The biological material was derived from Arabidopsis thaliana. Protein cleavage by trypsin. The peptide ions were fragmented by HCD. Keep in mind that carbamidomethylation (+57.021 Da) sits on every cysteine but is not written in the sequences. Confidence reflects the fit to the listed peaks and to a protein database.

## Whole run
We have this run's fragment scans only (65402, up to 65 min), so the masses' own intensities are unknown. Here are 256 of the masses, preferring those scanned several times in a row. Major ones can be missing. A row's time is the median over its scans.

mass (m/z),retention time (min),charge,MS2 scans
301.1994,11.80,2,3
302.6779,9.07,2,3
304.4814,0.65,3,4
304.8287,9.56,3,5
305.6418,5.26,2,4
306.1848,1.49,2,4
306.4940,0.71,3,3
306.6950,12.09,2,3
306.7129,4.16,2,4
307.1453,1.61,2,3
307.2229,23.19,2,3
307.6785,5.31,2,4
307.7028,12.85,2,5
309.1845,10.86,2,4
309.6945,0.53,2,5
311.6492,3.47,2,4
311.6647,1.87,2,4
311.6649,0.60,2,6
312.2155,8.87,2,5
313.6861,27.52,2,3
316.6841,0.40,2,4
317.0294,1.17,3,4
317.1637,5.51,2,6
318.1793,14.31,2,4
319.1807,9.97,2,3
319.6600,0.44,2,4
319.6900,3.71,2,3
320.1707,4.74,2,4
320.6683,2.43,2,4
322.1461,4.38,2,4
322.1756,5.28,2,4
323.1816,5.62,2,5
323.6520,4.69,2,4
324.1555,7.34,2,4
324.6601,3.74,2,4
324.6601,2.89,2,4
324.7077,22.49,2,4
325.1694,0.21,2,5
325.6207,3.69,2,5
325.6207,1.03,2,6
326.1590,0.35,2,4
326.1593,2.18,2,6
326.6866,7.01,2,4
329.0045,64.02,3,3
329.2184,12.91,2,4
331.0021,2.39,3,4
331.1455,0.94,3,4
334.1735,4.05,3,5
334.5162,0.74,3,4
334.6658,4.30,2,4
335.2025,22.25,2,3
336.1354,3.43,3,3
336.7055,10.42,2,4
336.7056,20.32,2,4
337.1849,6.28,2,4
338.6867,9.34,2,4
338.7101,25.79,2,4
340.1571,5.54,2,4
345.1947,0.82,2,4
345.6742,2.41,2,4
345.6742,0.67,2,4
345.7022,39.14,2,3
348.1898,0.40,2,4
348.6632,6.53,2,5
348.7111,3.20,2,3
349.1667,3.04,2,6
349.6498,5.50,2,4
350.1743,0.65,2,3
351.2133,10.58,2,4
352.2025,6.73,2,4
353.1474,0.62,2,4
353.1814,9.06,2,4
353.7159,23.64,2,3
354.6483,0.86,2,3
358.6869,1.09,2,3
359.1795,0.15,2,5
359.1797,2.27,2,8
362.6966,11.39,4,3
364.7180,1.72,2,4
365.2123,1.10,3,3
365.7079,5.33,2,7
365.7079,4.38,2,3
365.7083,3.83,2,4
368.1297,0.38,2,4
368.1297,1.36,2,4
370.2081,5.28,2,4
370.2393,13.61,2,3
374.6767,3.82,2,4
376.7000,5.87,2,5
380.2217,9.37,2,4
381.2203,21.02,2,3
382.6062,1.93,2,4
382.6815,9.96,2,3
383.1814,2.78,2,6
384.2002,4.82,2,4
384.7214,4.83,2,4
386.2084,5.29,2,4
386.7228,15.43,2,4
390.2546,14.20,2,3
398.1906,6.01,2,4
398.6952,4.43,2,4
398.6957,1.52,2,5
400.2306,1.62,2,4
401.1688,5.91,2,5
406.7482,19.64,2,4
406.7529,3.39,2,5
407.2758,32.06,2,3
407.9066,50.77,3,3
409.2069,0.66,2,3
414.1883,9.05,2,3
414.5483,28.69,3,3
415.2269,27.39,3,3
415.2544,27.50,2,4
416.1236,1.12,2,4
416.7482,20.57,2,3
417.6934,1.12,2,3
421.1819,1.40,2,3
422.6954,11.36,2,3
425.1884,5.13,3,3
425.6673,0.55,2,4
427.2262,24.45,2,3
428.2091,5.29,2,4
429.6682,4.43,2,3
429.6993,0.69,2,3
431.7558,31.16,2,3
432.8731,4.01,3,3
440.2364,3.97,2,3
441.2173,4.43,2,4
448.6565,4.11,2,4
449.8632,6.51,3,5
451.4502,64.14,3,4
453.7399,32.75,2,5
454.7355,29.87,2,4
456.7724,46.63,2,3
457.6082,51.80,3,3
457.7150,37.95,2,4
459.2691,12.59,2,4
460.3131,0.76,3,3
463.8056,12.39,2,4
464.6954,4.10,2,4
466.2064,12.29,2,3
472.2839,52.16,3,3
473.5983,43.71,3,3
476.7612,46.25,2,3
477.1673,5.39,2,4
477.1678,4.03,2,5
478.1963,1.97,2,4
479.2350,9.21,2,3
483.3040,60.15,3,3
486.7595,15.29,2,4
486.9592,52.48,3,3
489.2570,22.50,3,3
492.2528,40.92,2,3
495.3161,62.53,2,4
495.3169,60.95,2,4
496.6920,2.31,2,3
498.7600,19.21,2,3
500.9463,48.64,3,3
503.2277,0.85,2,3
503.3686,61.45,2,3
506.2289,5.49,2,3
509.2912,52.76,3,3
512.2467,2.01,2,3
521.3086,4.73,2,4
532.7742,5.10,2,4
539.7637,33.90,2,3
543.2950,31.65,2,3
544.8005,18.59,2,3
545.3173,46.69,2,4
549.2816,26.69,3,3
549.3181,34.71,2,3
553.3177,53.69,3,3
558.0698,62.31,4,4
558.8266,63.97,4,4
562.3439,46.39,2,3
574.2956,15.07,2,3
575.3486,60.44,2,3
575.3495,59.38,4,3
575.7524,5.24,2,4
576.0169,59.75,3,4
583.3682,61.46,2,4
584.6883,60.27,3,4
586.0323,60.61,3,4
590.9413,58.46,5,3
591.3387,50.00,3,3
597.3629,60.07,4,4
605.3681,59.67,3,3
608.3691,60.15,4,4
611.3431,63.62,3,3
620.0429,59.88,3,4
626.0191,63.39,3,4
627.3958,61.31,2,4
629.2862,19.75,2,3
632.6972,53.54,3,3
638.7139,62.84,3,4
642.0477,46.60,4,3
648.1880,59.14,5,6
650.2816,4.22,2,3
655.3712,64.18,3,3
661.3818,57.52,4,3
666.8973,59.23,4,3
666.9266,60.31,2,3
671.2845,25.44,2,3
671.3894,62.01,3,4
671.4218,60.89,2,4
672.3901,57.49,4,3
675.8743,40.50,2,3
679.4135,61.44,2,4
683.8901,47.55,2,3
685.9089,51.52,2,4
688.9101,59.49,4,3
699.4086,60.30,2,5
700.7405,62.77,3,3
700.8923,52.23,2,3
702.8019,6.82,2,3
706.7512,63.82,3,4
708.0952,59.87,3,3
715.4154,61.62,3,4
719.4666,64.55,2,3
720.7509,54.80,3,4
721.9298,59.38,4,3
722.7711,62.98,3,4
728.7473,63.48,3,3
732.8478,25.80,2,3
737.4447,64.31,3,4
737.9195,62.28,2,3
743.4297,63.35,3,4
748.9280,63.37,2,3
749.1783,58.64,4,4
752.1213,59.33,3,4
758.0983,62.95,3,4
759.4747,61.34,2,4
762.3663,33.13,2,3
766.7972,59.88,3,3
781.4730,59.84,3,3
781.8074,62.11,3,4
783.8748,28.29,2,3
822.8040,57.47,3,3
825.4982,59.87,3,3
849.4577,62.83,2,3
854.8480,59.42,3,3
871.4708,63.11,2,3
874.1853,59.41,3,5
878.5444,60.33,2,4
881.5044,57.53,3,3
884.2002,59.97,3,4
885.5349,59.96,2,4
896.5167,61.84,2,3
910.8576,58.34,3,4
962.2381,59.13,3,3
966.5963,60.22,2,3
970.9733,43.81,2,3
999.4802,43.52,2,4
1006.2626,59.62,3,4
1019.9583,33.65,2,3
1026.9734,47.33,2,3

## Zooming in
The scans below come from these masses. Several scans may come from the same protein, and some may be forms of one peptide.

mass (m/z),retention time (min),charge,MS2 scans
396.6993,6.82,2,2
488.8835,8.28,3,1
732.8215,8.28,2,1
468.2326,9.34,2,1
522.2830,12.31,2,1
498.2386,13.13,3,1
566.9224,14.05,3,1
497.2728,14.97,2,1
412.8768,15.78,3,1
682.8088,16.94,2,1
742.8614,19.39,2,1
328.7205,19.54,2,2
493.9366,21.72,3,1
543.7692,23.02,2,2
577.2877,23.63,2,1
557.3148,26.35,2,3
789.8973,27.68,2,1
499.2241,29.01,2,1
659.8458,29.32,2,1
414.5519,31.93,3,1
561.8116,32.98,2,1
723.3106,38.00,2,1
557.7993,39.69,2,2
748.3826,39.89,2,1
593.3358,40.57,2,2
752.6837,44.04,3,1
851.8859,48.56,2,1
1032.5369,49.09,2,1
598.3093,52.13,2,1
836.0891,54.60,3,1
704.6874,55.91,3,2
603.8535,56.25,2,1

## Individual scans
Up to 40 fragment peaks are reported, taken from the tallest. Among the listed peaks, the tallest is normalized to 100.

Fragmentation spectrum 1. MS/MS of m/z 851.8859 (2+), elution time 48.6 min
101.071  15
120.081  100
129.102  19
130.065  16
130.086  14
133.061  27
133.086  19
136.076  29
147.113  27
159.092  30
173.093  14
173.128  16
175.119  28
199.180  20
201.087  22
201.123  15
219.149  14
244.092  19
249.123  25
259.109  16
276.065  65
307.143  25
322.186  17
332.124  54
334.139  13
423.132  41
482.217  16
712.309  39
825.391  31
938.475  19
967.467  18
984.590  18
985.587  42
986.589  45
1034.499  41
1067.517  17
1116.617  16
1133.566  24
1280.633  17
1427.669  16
Sequence: DCFFVTDDSLDQLK, very likely
Source protein: F1K23.12 (Q9SHQ0)
Annotated peaks:
120.081 → immonium F
276.065 → b2
1034.499 → y9
423.132 → b3
147.113 → y1
1133.566 → y10
129.102 → y1-H2O
1280.633 → y11
101.071 → immonium Q
130.086 → y1-NH3

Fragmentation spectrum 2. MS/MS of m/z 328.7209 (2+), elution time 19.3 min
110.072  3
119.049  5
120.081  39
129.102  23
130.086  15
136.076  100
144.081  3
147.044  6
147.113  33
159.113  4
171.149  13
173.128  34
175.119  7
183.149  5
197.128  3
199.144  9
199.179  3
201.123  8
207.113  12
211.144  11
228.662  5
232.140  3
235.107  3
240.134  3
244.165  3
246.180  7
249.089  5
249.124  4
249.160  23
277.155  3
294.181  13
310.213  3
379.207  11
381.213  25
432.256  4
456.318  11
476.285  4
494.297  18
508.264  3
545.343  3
Sequence: unknown

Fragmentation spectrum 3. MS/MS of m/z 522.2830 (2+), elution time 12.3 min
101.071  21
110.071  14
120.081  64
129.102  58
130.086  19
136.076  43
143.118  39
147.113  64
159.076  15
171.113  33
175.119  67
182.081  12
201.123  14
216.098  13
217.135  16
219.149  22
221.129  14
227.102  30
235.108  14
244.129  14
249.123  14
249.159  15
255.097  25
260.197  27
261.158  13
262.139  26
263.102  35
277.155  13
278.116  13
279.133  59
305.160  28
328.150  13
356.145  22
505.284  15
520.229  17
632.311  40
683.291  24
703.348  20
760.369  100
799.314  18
Sequence: GLIGAGTNNAR, near certain
Source protein: 26S proteasome non-ATPase regulatory subunit 2 homolog A (RPN1A, Q9SIV2) (or a close relative)
Annotated peaks:
760.369 → y8
175.119 → y1
632.311 → y6
143.118 → a2
171.113 → b2
703.348 → y7

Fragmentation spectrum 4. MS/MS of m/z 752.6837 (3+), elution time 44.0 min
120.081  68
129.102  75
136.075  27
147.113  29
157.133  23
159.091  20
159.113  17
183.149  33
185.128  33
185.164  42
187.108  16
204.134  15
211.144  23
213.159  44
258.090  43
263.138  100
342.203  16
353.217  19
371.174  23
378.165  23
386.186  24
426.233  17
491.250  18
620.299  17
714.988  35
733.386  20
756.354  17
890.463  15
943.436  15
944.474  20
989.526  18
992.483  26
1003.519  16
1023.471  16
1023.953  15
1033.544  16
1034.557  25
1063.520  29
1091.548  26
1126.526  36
Sequence: IPCITCPCKPEGSMFTMVK, very likely
Source protein: hypothetical protein (AT9943_LOCUS20588, A0A7G2FDU6)
Annotated peaks:
129.102 → y1-H2O
120.081 → immonium F
1126.526 → y10
714.988 → y18 3+
183.149 → a2
147.113 → y1
386.186 → int. PCK
211.144 → b2
371.174 → b3
756.354 → y13 2+
943.436 → y16 2+

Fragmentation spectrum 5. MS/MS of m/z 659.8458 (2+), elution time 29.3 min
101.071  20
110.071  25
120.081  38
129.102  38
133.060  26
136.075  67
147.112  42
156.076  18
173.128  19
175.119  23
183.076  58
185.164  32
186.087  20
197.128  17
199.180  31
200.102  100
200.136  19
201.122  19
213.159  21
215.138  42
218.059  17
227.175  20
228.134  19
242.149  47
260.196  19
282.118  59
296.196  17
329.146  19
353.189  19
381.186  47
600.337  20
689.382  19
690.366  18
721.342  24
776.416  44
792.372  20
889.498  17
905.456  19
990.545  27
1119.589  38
Sequence: AQETLSSLNDLK, near certain
Source protein: hypothetical protein (AT9943_LOCUS20588, A0A7G2FDU6)
Annotated peaks:
200.102 → b2
183.076 → b2-NH3
776.416 → y7
147.112 → y1
1119.589 → y10
129.102 → y1-H2O
990.545 → y9
101.071 → immonium Q
260.196 → y2
689.382 → y6
329.146 → b3
889.498 → y8

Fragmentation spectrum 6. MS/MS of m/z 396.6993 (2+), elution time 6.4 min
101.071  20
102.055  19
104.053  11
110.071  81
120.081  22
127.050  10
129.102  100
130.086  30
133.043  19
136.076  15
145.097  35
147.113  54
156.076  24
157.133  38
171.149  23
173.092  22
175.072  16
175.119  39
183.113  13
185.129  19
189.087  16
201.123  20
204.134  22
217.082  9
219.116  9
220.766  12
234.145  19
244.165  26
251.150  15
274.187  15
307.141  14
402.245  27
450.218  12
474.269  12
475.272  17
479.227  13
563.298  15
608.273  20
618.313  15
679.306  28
Sequence: IAETACK, near certain
Source protein: hypothetical protein (AT9943_LOCUS20588, A0A7G2FDU6)
Annotated peaks:
129.102 → y1-H2O
147.113 → y1
157.133 → a2
130.086 → y1-NH3
679.306 → y6
608.273 → y5
185.129 → b2
133.043 → immonium C(cam)
102.055 → immonium E
307.141 → y2
479.227 → y4

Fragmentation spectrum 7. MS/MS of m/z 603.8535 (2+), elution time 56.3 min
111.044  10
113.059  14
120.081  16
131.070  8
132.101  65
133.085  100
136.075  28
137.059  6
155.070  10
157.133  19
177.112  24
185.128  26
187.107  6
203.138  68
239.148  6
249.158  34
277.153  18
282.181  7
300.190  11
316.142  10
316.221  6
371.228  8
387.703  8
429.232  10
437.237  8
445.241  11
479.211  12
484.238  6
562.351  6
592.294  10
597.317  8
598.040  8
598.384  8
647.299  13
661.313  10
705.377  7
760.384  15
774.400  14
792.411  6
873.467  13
Sequence: YLSDILSVLAL, very likely
Source protein: 26S proteasome non-ATPase regulatory subunit 2 homolog A (RPN1A, Q9SIV2)
Annotated peaks:
203.138 → y2
132.101 → y1
249.158 → a2
136.075 → immonium Y
185.128 → y2-H2O
277.153 → b2
774.400 → b7-H2O
873.467 → b8-H2O
479.211 → b4
300.190 → int. LSV
429.232 → int. LSDI
592.294 → b5
371.228 → int. SVLA
282.181 → int. LSV-H2O
705.377 → b6
792.411 → b7
187.107 → int. SV
316.221 → y3

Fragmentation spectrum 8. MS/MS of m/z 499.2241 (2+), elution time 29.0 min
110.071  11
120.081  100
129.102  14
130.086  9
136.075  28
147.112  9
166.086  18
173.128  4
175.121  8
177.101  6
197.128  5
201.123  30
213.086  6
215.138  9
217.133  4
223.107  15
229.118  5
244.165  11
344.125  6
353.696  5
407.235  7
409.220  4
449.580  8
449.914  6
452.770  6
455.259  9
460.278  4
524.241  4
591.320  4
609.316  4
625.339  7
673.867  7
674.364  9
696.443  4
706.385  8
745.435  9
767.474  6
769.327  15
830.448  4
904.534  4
Sequence: DINMDSFR, very likely
Source protein: Beta-glucosidase 26, peroxisomal (BGLU26, O64883)
Annotated peaks:
120.081 → immonium F
201.123 → a2
769.327 → y6
175.121 → y1
229.118 → b2
409.220 → y3
524.241 → y4
Likely co-fragmented peptide: FPDMVHALKPNPK, 3+, precursor 498.60. Ions: y1 147.112, y2 244.165, y4 455.259, y6 696.443, y7 767.474, y8 904.534

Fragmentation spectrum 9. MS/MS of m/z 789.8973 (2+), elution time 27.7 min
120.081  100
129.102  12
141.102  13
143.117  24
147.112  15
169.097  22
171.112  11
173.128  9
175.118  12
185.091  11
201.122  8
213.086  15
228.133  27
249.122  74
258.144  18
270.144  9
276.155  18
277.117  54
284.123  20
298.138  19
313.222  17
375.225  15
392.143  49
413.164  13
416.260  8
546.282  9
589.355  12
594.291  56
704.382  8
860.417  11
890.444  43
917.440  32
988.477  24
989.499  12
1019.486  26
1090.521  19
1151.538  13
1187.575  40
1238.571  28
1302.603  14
Sequence: GLGISYAGSQNDQIR, near certain
Source protein: 26S proteasome non-ATPase regulatory subunit 2 homolog A (RPN1A, Q9SIV2)
Annotated peaks:
917.440 → y8
1238.571 → y11
228.133 → b3
988.477 → y9
143.117 → a2
258.144 → int. GIS
1151.538 → y10
175.118 → y1
171.112 → b2
860.417 → y7
416.260 → y3

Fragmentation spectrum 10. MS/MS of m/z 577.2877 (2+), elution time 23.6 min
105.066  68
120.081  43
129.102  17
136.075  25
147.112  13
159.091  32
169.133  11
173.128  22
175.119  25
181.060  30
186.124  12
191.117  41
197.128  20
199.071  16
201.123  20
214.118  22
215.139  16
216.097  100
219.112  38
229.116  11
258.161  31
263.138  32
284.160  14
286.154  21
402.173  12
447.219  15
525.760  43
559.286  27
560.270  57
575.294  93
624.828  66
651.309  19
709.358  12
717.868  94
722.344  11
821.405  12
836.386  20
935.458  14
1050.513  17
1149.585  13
Sequence: AFVNAGFGQDK, very likely
Source protein: 26S proteasome non-ATPase regulatory subunit 2 homolog A (RPN1A, Q9SIV2) (or a close relative)
Annotated peaks:
120.081 → immonium F
191.117 → a2
219.112 → b2
836.386 → y8
651.309 → y6
129.102 → y1-H2O
447.219 → y4
935.458 → y9
147.112 → y1
722.344 → y7

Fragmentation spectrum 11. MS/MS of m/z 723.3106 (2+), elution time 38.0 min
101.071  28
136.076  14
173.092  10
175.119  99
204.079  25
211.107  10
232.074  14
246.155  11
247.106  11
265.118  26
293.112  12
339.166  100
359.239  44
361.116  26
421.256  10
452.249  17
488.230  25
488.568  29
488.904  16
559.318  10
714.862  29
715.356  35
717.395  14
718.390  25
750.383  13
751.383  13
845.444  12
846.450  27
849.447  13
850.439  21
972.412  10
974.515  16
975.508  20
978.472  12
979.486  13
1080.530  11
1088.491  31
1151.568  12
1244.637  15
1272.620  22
Sequence: CAEICYEELMK, very likely
Source protein: hypothetical protein (AT9943_LOCUS20588, A0A7G2FDU6)
Annotated peaks:
361.116 → b3
204.079 → a2
136.076 → immonium Y
232.074 → b2
972.412 → y7

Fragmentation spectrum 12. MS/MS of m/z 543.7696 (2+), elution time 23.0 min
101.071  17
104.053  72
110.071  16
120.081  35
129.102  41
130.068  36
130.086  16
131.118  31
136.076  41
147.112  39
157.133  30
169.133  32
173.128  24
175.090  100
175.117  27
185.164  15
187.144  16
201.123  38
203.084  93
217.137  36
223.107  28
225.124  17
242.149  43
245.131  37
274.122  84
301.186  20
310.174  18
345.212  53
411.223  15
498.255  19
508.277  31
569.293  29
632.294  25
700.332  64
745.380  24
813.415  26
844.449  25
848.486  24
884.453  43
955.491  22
Sequence: MAAIMASTYK, near certain
Source protein: Zeaxanthin epoxidase, chloroplastic (ZEP, Q9FGC7)
Annotated peaks:
175.090 → a2
203.084 → b2
274.122 → b3
104.053 → immonium M
700.332 → y6
884.453 → y8
136.076 → immonium Y
129.102 → y1-H2O
147.112 → y1
245.131 → int. IM
217.137 → int. IM-CO
569.293 → y5
813.415 → y7
955.491 → y9
498.255 → y4
310.174 → y2
130.086 → y1-NH3
411.223 → y3

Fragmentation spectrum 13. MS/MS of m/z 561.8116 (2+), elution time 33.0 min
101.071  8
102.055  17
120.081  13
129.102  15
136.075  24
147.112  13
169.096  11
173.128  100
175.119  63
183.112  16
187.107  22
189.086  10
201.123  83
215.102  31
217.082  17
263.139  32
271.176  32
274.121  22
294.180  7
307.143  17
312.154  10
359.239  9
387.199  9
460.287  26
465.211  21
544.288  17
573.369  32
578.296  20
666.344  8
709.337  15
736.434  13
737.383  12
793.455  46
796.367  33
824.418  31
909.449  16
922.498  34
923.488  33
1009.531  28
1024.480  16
Sequence: LSEGYLTLAR, near certain
Source protein: 26S proteasome non-ATPase regulatory subunit 2 homolog A (RPN1A, Q9SIV2) (or a close relative)
Annotated peaks:
173.128 → a2
201.123 → b2
175.119 → y1
793.455 → y7
922.498 → y8
573.369 → y5
1009.531 → y9
460.287 → y4
136.075 → immonium Y
217.082 → int. SE
102.055 → immonium E
183.112 → b2-H2O
736.434 → y6
189.086 → int. SE-CO
312.154 → b3-H2O
359.239 → y3
Likely co-fragmented peptide: VDLSMLGTCK, 2+, precursor 562.28. Ions: y1 147.112, b2 215.102, y2 307.143, y4 465.211, y5 578.296, y6 709.337, y7 796.367, y8 909.449, y9 1024.480

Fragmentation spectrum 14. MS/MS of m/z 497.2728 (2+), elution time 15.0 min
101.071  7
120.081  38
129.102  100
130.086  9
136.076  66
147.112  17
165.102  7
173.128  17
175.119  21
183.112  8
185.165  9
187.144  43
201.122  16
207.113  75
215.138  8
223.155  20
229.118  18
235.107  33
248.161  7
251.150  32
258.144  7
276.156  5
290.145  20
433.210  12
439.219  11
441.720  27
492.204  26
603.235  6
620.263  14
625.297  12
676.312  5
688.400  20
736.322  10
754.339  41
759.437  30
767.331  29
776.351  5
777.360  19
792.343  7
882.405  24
Sequence: AYAGTGNVLK, likely
Source protein: 26S proteasome non-ATPase regulatory subunit 2 homolog A (RPN1A, Q9SIV2) (or a close relative), if the peptide is right
Annotated peaks:
129.102 → y1-H2O
207.113 → a2
136.076 → immonium Y
235.107 → b2
759.437 → y8
688.400 → y7
147.112 → y1
130.086 → y1-NH3

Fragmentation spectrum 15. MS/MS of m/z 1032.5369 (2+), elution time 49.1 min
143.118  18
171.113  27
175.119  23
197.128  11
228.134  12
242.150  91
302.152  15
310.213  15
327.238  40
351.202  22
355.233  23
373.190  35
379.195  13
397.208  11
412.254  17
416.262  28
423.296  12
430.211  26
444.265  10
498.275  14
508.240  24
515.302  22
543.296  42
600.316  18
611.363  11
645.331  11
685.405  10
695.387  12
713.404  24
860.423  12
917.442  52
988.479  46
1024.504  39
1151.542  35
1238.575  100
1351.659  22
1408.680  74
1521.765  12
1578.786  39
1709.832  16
Compared with scan 9, this peptide measures about 485.28 Da heavier. The peaks in common include that scan's y1, y3, y7, y8, y9, y10 and y11. Shifted by that mass: that scan's b3 to 713.404 (b8 here).
Sequence: IGAIMGLGISYAGSQNDQIR, near certain
Source protein: 26S proteasome non-ATPase regulatory subunit 2 homolog A (RPN1A, Q9SIV2)
Annotated peaks:
1238.575 → y11
242.150 → b3
1408.680 → y13
917.442 → y8
988.479 → y9
543.296 → b6
327.238 → a4
1578.786 → y15
373.190 → int. GAIM
1151.542 → y10
416.262 → y3
171.113 → b2
713.404 → b8
355.233 → b4
175.119 → y1
1351.659 → y12
515.302 → a6
143.118 → a2
1709.832 → y16
302.152 → int. IMG
860.423 → y7
695.387 → b8-H2O
228.134 → int. GLG
1521.765 → y14
645.331 → y5
685.405 → a8

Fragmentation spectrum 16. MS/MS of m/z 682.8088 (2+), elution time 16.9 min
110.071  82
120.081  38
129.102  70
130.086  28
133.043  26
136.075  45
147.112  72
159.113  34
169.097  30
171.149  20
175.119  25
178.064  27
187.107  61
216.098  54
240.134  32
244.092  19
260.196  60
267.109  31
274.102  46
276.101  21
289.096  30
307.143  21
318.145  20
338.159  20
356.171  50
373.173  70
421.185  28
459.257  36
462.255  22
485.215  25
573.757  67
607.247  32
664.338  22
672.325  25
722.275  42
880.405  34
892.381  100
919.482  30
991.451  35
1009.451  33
Sequence: AFHETMADSDLK, near certain
Source protein: 26S proteasome non-ATPase regulatory subunit 2 homolog A (RPN1A, Q9SIV2)
Annotated peaks:
110.071 → immonium H
147.112 → y1
129.102 → y1-H2O
573.757 → y10 2+
260.196 → y2
356.171 → b3
274.102 → int. ADS
120.081 → immonium F
880.405 → y8
1009.451 → y9
130.086 → y1-NH3
485.215 → b4
462.255 → y4
338.159 → b3-H2O

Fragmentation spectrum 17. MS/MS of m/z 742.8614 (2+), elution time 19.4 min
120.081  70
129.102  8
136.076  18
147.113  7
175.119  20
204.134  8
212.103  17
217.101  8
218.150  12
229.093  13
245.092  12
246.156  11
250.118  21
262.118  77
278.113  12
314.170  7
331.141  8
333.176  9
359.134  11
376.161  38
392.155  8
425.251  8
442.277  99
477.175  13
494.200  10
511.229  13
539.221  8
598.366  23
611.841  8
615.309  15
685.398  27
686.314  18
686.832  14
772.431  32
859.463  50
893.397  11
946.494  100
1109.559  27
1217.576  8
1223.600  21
Sequence: FNNYSSSSGVPVAR, near certain
Source protein: hypothetical protein (AT9943_LOCUS20588, A0A7G2FDU6)
Annotated peaks:
946.494 → y10
442.277 → y4
262.118 → b2
120.081 → immonium F
859.463 → y9
376.161 → b3
772.431 → y8
685.398 → y7
1109.559 → y11
598.366 → y6
250.118 → int. NY-CO
1223.600 → y12
175.119 → y1
136.076 → immonium Y
229.093 → int. NN
511.229 → a4
245.092 → b2-NH3
278.113 → int. NY
246.156 → y2
359.134 → b3-NH3
425.251 → y4-NH3
539.221 → b4
392.155 → int. NNY
Likely co-fragmented peptide: NPGPVQYDGPGADAK, 2+, precursor 743.35. Ions: y1 147.113, b2 212.103, y2 218.150, y3 333.176, y7 615.309, y9 893.397, y12 1217.576

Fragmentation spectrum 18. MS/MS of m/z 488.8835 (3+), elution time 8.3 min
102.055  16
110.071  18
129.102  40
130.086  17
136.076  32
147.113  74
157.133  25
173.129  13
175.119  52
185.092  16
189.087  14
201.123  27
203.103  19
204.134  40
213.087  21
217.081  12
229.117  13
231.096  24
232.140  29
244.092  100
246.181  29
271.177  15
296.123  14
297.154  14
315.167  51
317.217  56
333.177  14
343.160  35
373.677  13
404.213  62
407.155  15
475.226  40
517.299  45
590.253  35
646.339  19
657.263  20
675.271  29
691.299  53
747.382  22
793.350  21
Sequence: SEHGTYVTDNEGR, near certain
Source protein: Zeaxanthin epoxidase, chloroplastic (ZEP, Q9FGC7)
Annotated peaks:
691.299 → y6
175.119 → y1
475.226 → y4
590.253 → y5
136.076 → immonium Y
675.271 → b6
232.140 → y2
657.263 → b6-H2O
110.071 → immonium H
102.055 → immonium E
189.087 → a2
217.081 → b2

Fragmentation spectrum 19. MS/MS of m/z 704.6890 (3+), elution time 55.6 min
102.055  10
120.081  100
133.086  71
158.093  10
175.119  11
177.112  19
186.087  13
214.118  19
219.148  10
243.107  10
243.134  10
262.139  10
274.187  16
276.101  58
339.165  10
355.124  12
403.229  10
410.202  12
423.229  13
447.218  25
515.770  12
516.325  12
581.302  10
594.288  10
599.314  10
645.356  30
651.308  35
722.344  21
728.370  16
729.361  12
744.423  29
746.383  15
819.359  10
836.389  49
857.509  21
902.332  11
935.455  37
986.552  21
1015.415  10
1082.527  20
Against scan 10, this peptide measures about 958.48 Da heavier. Recurring here: scan 10's y4, y6, y7, y8 and y9.
Sequence: QNLAATFVNAFVNAGFGQDK, near certain
Source protein: 26S proteasome non-ATPase regulatory subunit 2 homolog A (RPN1A, Q9SIV2)
Annotated peaks:
120.081 → immonium F
836.389 → y8
935.455 → y9
651.308 → y6
447.218 → y4
722.344 → y7
1082.527 → y10
214.118 → int. VN
728.370 → b7-H2O
746.383 → b7
186.087 → int. NA
729.361 → b7-NH3
410.202 → b4-NH3
594.288 → y5
262.139 → y2
339.165 → b3-NH3
158.093 → int. NA-CO
581.302 → b6-H2O
599.314 → b6
819.359 → y8-NH3
243.107 → b2
Likely co-fragmented peptide: EDQVDDAELLELVELEVR, 3+, precursor 705.35. Ions: y1 175.119, y2 274.187, y3 403.229, y5 645.356, y6 744.423, y7 857.509, b8 902.332, y8 986.552, b9 1015.415

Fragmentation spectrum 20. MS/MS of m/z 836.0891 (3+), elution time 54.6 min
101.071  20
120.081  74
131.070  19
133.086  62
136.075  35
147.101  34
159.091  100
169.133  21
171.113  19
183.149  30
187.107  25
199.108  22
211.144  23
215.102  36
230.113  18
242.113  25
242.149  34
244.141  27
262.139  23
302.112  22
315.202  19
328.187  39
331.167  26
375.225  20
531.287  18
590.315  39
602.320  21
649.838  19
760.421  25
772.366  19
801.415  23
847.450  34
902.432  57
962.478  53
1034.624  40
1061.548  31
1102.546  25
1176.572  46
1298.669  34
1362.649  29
Sequence: TSAAASLGMIQLWDVDSGLSQLDK, very likely
Source protein: 26S proteasome non-ATPase regulatory subunit 2 homolog A (RPN1A, Q9SIV2)
Annotated peaks:
159.091 → immonium W
962.478 → y9
1176.572 → y11
590.315 → y5
847.450 → y8
1061.548 → y10
1362.649 → y12
331.167 → b4
242.113 → b3-H2O
760.421 → y7
262.139 → y2
602.320 → b7
101.071 → immonium Q
375.225 → y3
772.366 → b9-H2O
531.287 → y10 2+
230.113 → int. SAA

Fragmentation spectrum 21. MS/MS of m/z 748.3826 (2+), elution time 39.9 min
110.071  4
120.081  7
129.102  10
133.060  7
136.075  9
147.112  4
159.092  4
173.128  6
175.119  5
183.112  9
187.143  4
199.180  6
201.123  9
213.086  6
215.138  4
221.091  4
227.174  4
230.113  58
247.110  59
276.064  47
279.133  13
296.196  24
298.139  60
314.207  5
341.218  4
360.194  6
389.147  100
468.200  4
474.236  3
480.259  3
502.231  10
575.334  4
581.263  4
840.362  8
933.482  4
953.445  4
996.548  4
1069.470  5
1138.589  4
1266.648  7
Sequence: VTLLGDSIHAMQPN, very likely
Source protein: Zeaxanthin epoxidase, chloroplastic (ZEP, Q9FGC7)
Annotated peaks:
230.113 → y2
296.196 → b3-H2O
201.123 → b2
183.112 → b2-H2O
133.060 → y1
1266.648 → b12
173.128 → a2
213.086 → y2-NH3
314.207 → b3
1069.470 → y10
110.071 → immonium H
468.200 → int. HAMQ
1138.589 → b11

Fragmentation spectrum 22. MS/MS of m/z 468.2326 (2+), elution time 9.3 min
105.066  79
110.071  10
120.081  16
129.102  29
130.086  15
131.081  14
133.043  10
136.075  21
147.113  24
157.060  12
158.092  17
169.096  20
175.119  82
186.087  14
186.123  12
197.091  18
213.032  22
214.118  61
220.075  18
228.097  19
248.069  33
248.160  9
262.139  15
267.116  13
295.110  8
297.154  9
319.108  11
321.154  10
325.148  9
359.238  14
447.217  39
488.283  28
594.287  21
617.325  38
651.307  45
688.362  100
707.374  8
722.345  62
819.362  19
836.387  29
Compared with scan 10, this peptide measures about 218.11 Da lighter. Shared peaks include scan 10's y1, y4, y6, y7 and y8.
Sequence: VNAGFGQDK, near certain
Source protein: 26S proteasome non-ATPase regulatory subunit 2 homolog A (RPN1A, Q9SIV2) (or a close relative)
Annotated peaks:
722.345 → y7
214.118 → b2
651.307 → y6
447.217 → y4
129.102 → y1-H2O
836.387 → y8
147.113 → y1
594.287 → y5
819.362 → y8-NH3
197.091 → b2-NH3
120.081 → immonium F
262.139 → y2
130.086 → y1-NH3
186.123 → a2
325.148 → b4-NH3

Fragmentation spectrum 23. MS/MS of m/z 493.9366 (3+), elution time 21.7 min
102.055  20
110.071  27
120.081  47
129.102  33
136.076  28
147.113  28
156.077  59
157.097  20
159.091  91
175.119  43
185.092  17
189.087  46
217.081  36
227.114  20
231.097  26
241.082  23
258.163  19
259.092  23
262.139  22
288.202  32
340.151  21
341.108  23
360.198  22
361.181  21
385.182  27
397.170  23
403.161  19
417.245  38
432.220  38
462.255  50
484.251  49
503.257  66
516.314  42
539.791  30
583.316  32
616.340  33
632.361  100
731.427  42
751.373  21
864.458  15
Sequence: QTHSTPVLLAAGER, very likely
Source protein: 26S proteasome non-ATPase regulatory subunit 2 homolog A (RPN1A, Q9SIV2) (or a close relative)
Annotated peaks:
503.257 → y5
175.119 → y1
432.220 → y4
616.340 → y6
110.071 → immonium H
751.373 → b7
361.181 → y3
102.055 → immonium E
864.458 → b8

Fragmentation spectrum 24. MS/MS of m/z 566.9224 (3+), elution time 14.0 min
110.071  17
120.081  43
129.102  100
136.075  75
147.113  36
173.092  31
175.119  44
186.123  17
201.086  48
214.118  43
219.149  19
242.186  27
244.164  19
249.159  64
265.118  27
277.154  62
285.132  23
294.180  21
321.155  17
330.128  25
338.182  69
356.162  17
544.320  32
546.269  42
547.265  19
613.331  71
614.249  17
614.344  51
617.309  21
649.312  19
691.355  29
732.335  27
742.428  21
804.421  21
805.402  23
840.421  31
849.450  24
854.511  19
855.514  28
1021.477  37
Sequence: AFHEEPAGGADAPNGMK, very likely
Source protein: Zeaxanthin epoxidase, chloroplastic (ZEP, Q9FGC7)
Annotated peaks:
129.102 → y1-H2O
120.081 → immonium F
546.269 → y5
147.113 → y1
732.335 → y7
617.309 → y6
356.162 → b6 2+
110.071 → immonium H
614.249 → b5

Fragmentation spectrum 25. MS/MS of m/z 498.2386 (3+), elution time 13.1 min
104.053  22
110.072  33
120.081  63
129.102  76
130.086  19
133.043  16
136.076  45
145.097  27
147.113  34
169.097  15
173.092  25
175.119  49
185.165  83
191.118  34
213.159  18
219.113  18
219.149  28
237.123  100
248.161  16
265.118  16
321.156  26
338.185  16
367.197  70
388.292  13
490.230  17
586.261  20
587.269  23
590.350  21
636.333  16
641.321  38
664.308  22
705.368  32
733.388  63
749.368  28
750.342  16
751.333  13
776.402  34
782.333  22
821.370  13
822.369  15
Compared with scan 16, the neutral mass is about 128.09 Da heavier. The peaks in common include scan 16's y1. Shifted by that mass: that scan's y2 to 388.292 (y3 here), y4 to 590.350 (y5 here).
Sequence: AFHETMADSDLKK, very likely
Source protein: 26S proteasome non-ATPase regulatory subunit 2 homolog A (RPN1A, Q9SIV2)
Annotated peaks:
129.102 → y1-H2O
120.081 → immonium F
776.402 → y7
191.118 → a2
147.113 → y1
110.072 → immonium H
705.368 → y6
104.053 → immonium M
590.350 → y5
586.261 → b5
130.086 → y1-NH3
219.113 → b2
388.292 → y3

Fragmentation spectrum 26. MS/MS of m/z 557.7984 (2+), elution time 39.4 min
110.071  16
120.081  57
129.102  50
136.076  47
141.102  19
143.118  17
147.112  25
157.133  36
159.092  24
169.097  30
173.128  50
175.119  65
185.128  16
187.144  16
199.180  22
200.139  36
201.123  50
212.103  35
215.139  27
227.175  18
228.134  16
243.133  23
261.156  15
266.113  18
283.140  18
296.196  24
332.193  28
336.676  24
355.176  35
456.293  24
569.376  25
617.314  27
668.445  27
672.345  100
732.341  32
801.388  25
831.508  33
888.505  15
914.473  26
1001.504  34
Sequence: ISIEPVWDR, near certain
Source protein: F1K23.12 (Q9SHQ0)
Annotated peaks:
672.345 → y5
175.119 → y1
201.123 → b2
173.128 → a2
1001.504 → y8
914.473 → y7
801.388 → y6
296.196 → b3-H2O
159.092 → immonium W
336.676 → y5 2+
Likely co-fragmented peptide: NPAYVLPALR, 2+, precursor 557.33. Ions: b2 212.103, b3 283.140, y4 456.293, y5 569.376, y6 668.445, y7 831.508

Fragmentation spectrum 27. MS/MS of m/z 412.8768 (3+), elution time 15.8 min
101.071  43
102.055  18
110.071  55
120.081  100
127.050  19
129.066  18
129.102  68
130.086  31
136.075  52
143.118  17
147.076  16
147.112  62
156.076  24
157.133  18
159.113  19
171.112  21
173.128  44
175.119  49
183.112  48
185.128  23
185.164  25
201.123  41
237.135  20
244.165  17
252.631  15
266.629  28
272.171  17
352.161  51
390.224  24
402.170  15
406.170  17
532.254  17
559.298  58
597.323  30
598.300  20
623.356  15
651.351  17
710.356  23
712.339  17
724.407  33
Sequence: HVDPTQPTWR, very likely
Source protein: Beta-glucosidase 26, peroxisomal (BGLU26, O64883)
Annotated peaks:
559.298 → y4
110.071 → immonium H
352.161 → b3
175.119 → y1
101.071 → immonium Q
266.629 → b5-H2O 2+
237.135 → b2
532.254 → b5-H2O

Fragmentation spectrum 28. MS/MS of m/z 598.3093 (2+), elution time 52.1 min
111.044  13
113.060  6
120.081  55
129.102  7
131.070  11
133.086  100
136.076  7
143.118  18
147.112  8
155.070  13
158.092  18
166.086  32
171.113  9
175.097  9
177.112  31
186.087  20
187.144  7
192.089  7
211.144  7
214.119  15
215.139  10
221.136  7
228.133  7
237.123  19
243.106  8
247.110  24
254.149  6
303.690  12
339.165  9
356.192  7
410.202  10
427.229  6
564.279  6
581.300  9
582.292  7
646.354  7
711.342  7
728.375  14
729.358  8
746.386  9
Relative to scan 19, the neutral mass is about 916.44 Da lighter. Recurring here: that scan's b2 and b7. Shifted by that mass: that scan's y10 to 166.086 (y1 here).
Sequence: QNLAATFVNAF, near certain
Source protein: 26S proteasome non-ATPase regulatory subunit 2 homolog A (RPN1A, Q9SIV2)
Annotated peaks:
120.081 → immonium F
166.086 → y1
237.123 → y2
728.375 → b7-H2O
410.202 → b4-NH3
581.300 → b6-H2O
746.386 → b7
339.165 → b3-NH3
243.106 → b2
729.358 → b7-NH3
356.192 → b3
582.292 → b6-NH3
427.229 → b4

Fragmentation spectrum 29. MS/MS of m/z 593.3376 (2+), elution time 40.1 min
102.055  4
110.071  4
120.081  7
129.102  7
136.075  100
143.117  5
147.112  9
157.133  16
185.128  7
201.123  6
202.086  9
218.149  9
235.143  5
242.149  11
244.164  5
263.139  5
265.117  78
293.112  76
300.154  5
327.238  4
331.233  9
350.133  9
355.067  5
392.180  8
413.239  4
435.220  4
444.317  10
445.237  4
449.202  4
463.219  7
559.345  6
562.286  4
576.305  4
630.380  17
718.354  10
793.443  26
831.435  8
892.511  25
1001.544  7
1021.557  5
Sequence: ALGLLCISNPK, very likely
Source protein: 26S proteasome non-ATPase regulatory subunit 2 homolog A (RPN1A, Q9SIV2) (or a close relative)
Annotated peaks:
157.133 → a2
242.149 → b3
718.354 → y6
147.112 → y1
831.435 → y7
185.128 → b2
129.102 → y1-H2O
1001.544 → y9
244.164 → y2
445.237 → y4

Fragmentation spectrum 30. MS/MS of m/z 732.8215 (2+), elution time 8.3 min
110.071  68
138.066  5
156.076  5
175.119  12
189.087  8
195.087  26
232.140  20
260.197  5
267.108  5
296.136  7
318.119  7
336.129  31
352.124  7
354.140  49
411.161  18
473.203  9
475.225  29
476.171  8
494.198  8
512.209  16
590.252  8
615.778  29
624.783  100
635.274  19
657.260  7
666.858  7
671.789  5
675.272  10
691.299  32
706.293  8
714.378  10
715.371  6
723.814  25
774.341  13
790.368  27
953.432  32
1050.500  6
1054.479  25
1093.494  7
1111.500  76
The same neutral mass as scan 18, at another charge and at about the same time. Recurring here: that scan's b6, y1, y2, y4, y5 and y6.
Sequence: SEHGTYVTDNEGR, near certain
Source protein: Zeaxanthin epoxidase, chloroplastic (ZEP, Q9FGC7)
Annotated peaks:
624.783 → y11 2+
1111.500 → y10
110.071 → immonium H
354.140 → b3
691.299 → y6
953.432 → y8
336.129 → b3-H2O
475.225 → y4
615.778 → y11-H2O 2+
790.368 → y7
195.087 → int. HG
723.814 → precursor-H2O 2+
1054.479 → y9
232.140 → y2
411.161 → b4
512.209 → b5
774.341 → b7
175.119 → y1
675.272 → b6
189.087 → a2
590.252 → y5
494.198 → b5-H2O
657.260 → b6-H2O
296.136 → int. HGT
1093.494 → y10-H2O
267.108 → int. EH

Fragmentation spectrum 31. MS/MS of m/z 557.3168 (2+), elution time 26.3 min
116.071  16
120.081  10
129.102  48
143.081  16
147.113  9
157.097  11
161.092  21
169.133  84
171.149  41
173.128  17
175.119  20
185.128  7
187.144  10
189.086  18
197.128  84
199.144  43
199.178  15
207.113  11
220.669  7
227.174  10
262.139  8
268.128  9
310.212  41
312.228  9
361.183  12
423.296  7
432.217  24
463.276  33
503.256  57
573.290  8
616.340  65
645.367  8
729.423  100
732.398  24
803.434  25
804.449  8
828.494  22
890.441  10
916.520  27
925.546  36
Against scan 23, this peptide measures about 366.17 Da lighter. The peaks in common include scan 23's y1, y3, y4, y5 and y6.
Sequence: STPVLLAAGER, near certain
Source protein: 26S proteasome non-ATPase regulatory subunit 2 homolog A (RPN1A, Q9SIV2) (or a close relative)
Annotated peaks:
729.423 → y7
197.128 → int. PV
169.133 → int. PV-CO
616.340 → y6
503.256 → y5
310.212 → int. PVL
925.546 → y9
463.276 → y9 2+
432.217 → y4
828.494 → y8
161.092 → a2
175.119 → y1
189.086 → b2
143.081 → int. AA
199.178 → int. LL-CO
361.183 → y3
227.174 → int. LL
268.128 → b3-H2O
423.296 → int. PVLL
185.128 → int. LA

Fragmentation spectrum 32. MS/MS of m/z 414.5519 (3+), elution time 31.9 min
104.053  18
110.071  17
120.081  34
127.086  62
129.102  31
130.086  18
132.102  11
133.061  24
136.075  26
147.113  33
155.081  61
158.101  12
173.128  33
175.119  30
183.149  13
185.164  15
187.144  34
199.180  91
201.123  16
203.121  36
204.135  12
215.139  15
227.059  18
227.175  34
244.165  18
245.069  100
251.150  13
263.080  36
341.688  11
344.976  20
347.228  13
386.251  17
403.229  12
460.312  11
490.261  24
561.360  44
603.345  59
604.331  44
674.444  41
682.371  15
Sequence: MVTLDPHGIMK, toss-up
Source protein: hypothetical protein (AT9943_LOCUS20588, A0A7G2FDU6), if the peptide is right
Annotated peaks:
203.121 → a2
147.113 → y1
129.102 → y1-H2O
104.053 → immonium M
130.086 → y1-NH3
110.071 → immonium H
682.371 → y6
341.688 → y6 2+

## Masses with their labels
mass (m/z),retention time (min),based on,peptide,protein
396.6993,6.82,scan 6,IAETACK,hypothetical protein (A0A7G2FDU6)
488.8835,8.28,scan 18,SEHGTYVTDNEGR,ZEP
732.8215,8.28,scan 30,SEHGTYVTDNEGR,ZEP
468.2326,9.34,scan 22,VNAGFGQDK,RPN1A (or a close relative)
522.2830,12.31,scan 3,GLIGAGTNNAR,RPN1A (or a close relative)
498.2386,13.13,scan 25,AFHETMADSDLKK,RPN1A
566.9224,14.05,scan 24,AFHEEPAGGADAPNGMK,ZEP
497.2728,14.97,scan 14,AYAGTGNVLK (uncertain),"RPN1A (or a close relative), if the peptide is right"
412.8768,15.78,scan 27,HVDPTQPTWR,BGLU26
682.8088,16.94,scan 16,AFHETMADSDLK,RPN1A
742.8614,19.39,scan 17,FNNYSSSSGVPVAR,hypothetical protein (A0A7G2FDU6)
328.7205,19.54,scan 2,no label,-
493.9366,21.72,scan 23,QTHSTPVLLAAGER,RPN1A (or a close relative)
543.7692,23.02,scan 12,MAAIMASTYK,ZEP
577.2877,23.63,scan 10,AFVNAGFGQDK,RPN1A (or a close relative)
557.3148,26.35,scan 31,STPVLLAAGER,RPN1A (or a close relative)
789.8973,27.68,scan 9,GLGISYAGSQNDQIR,RPN1A
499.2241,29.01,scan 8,DINMDSFR,BGLU26
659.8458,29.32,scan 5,AQETLSSLNDLK,hypothetical protein (A0A7G2FDU6)
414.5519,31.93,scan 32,MVTLDPHGIMK (only a guess),"hypothetical protein (A0A7G2FDU6), if the peptide is right"
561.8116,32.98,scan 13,LSEGYLTLAR,RPN1A (or a close relative)
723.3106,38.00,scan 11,CAEICYEELMK,hypothetical protein (A0A7G2FDU6)
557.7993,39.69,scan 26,ISIEPVWDR,F1K23.12 (Q9SHQ0)
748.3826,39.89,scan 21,VTLLGDSIHAMQPN,ZEP
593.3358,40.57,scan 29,ALGLLCISNPK,RPN1A (or a close relative)
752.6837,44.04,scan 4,IPCITCPCKPEGSMFTMVK,hypothetical protein (A0A7G2FDU6)
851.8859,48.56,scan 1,DCFFVTDDSLDQLK,F1K23.12 (Q9SHQ0)
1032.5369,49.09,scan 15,IGAIMGLGISYAGSQNDQIR,RPN1A
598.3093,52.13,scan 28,QNLAATFVNAF,RPN1A
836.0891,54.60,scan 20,TSAAASLGMIQLWDVDSGLSQLDK,RPN1A
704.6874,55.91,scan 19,QNLAATFVNAFVNAGFGQDK,RPN1A
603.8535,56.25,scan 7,YLSDILSVLAL,RPN1A

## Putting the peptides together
- Scans 1 and 26: 2 peptides of F1K23.12 (Q9SHQ0). These scans cover residues 186-194 and 233-246 of its 480 residues.
- Scans 3, 7, 9, 10, 13, 15, 16, 19, 20, 22, 23, 25, 28, 29 and 31: 15 peptides of 26S proteasome non-ATPase regulatory subunit 2 homolog A (RPN1A, Q9SIV2). These scans cover residues 102-125, 325-334, 368-387, 413-436, 484-503, 675-685, 712-722 and 848-861 of its 891 residues. 7 of the peptides could also come from a close relative. Scan 14 may belong here too.
- Scans 4, 5, 6, 11 and 17: 5 peptides of hypothetical protein (AT9943_LOCUS20588, A0A7G2FDU6). These scans cover residues 130-141, 524-537, 652-658 and 745-774 of its 843 residues. Scan 32 may belong here too.
- Scans 8 and 27: 2 peptides of Beta-glucosidase 26, peroxisomal (BGLU26, O64883). These scans cover residues 84-91 and 336-345 of its 560 residues.
- Scans 12, 18, 21, 24 and 30: 4 peptides of Zeaxanthin epoxidase, chloroplastic (ZEP, Q9FGC7). These scans cover residues 307-323, 368-381, 440-449 and 601-613 of its 667 residues.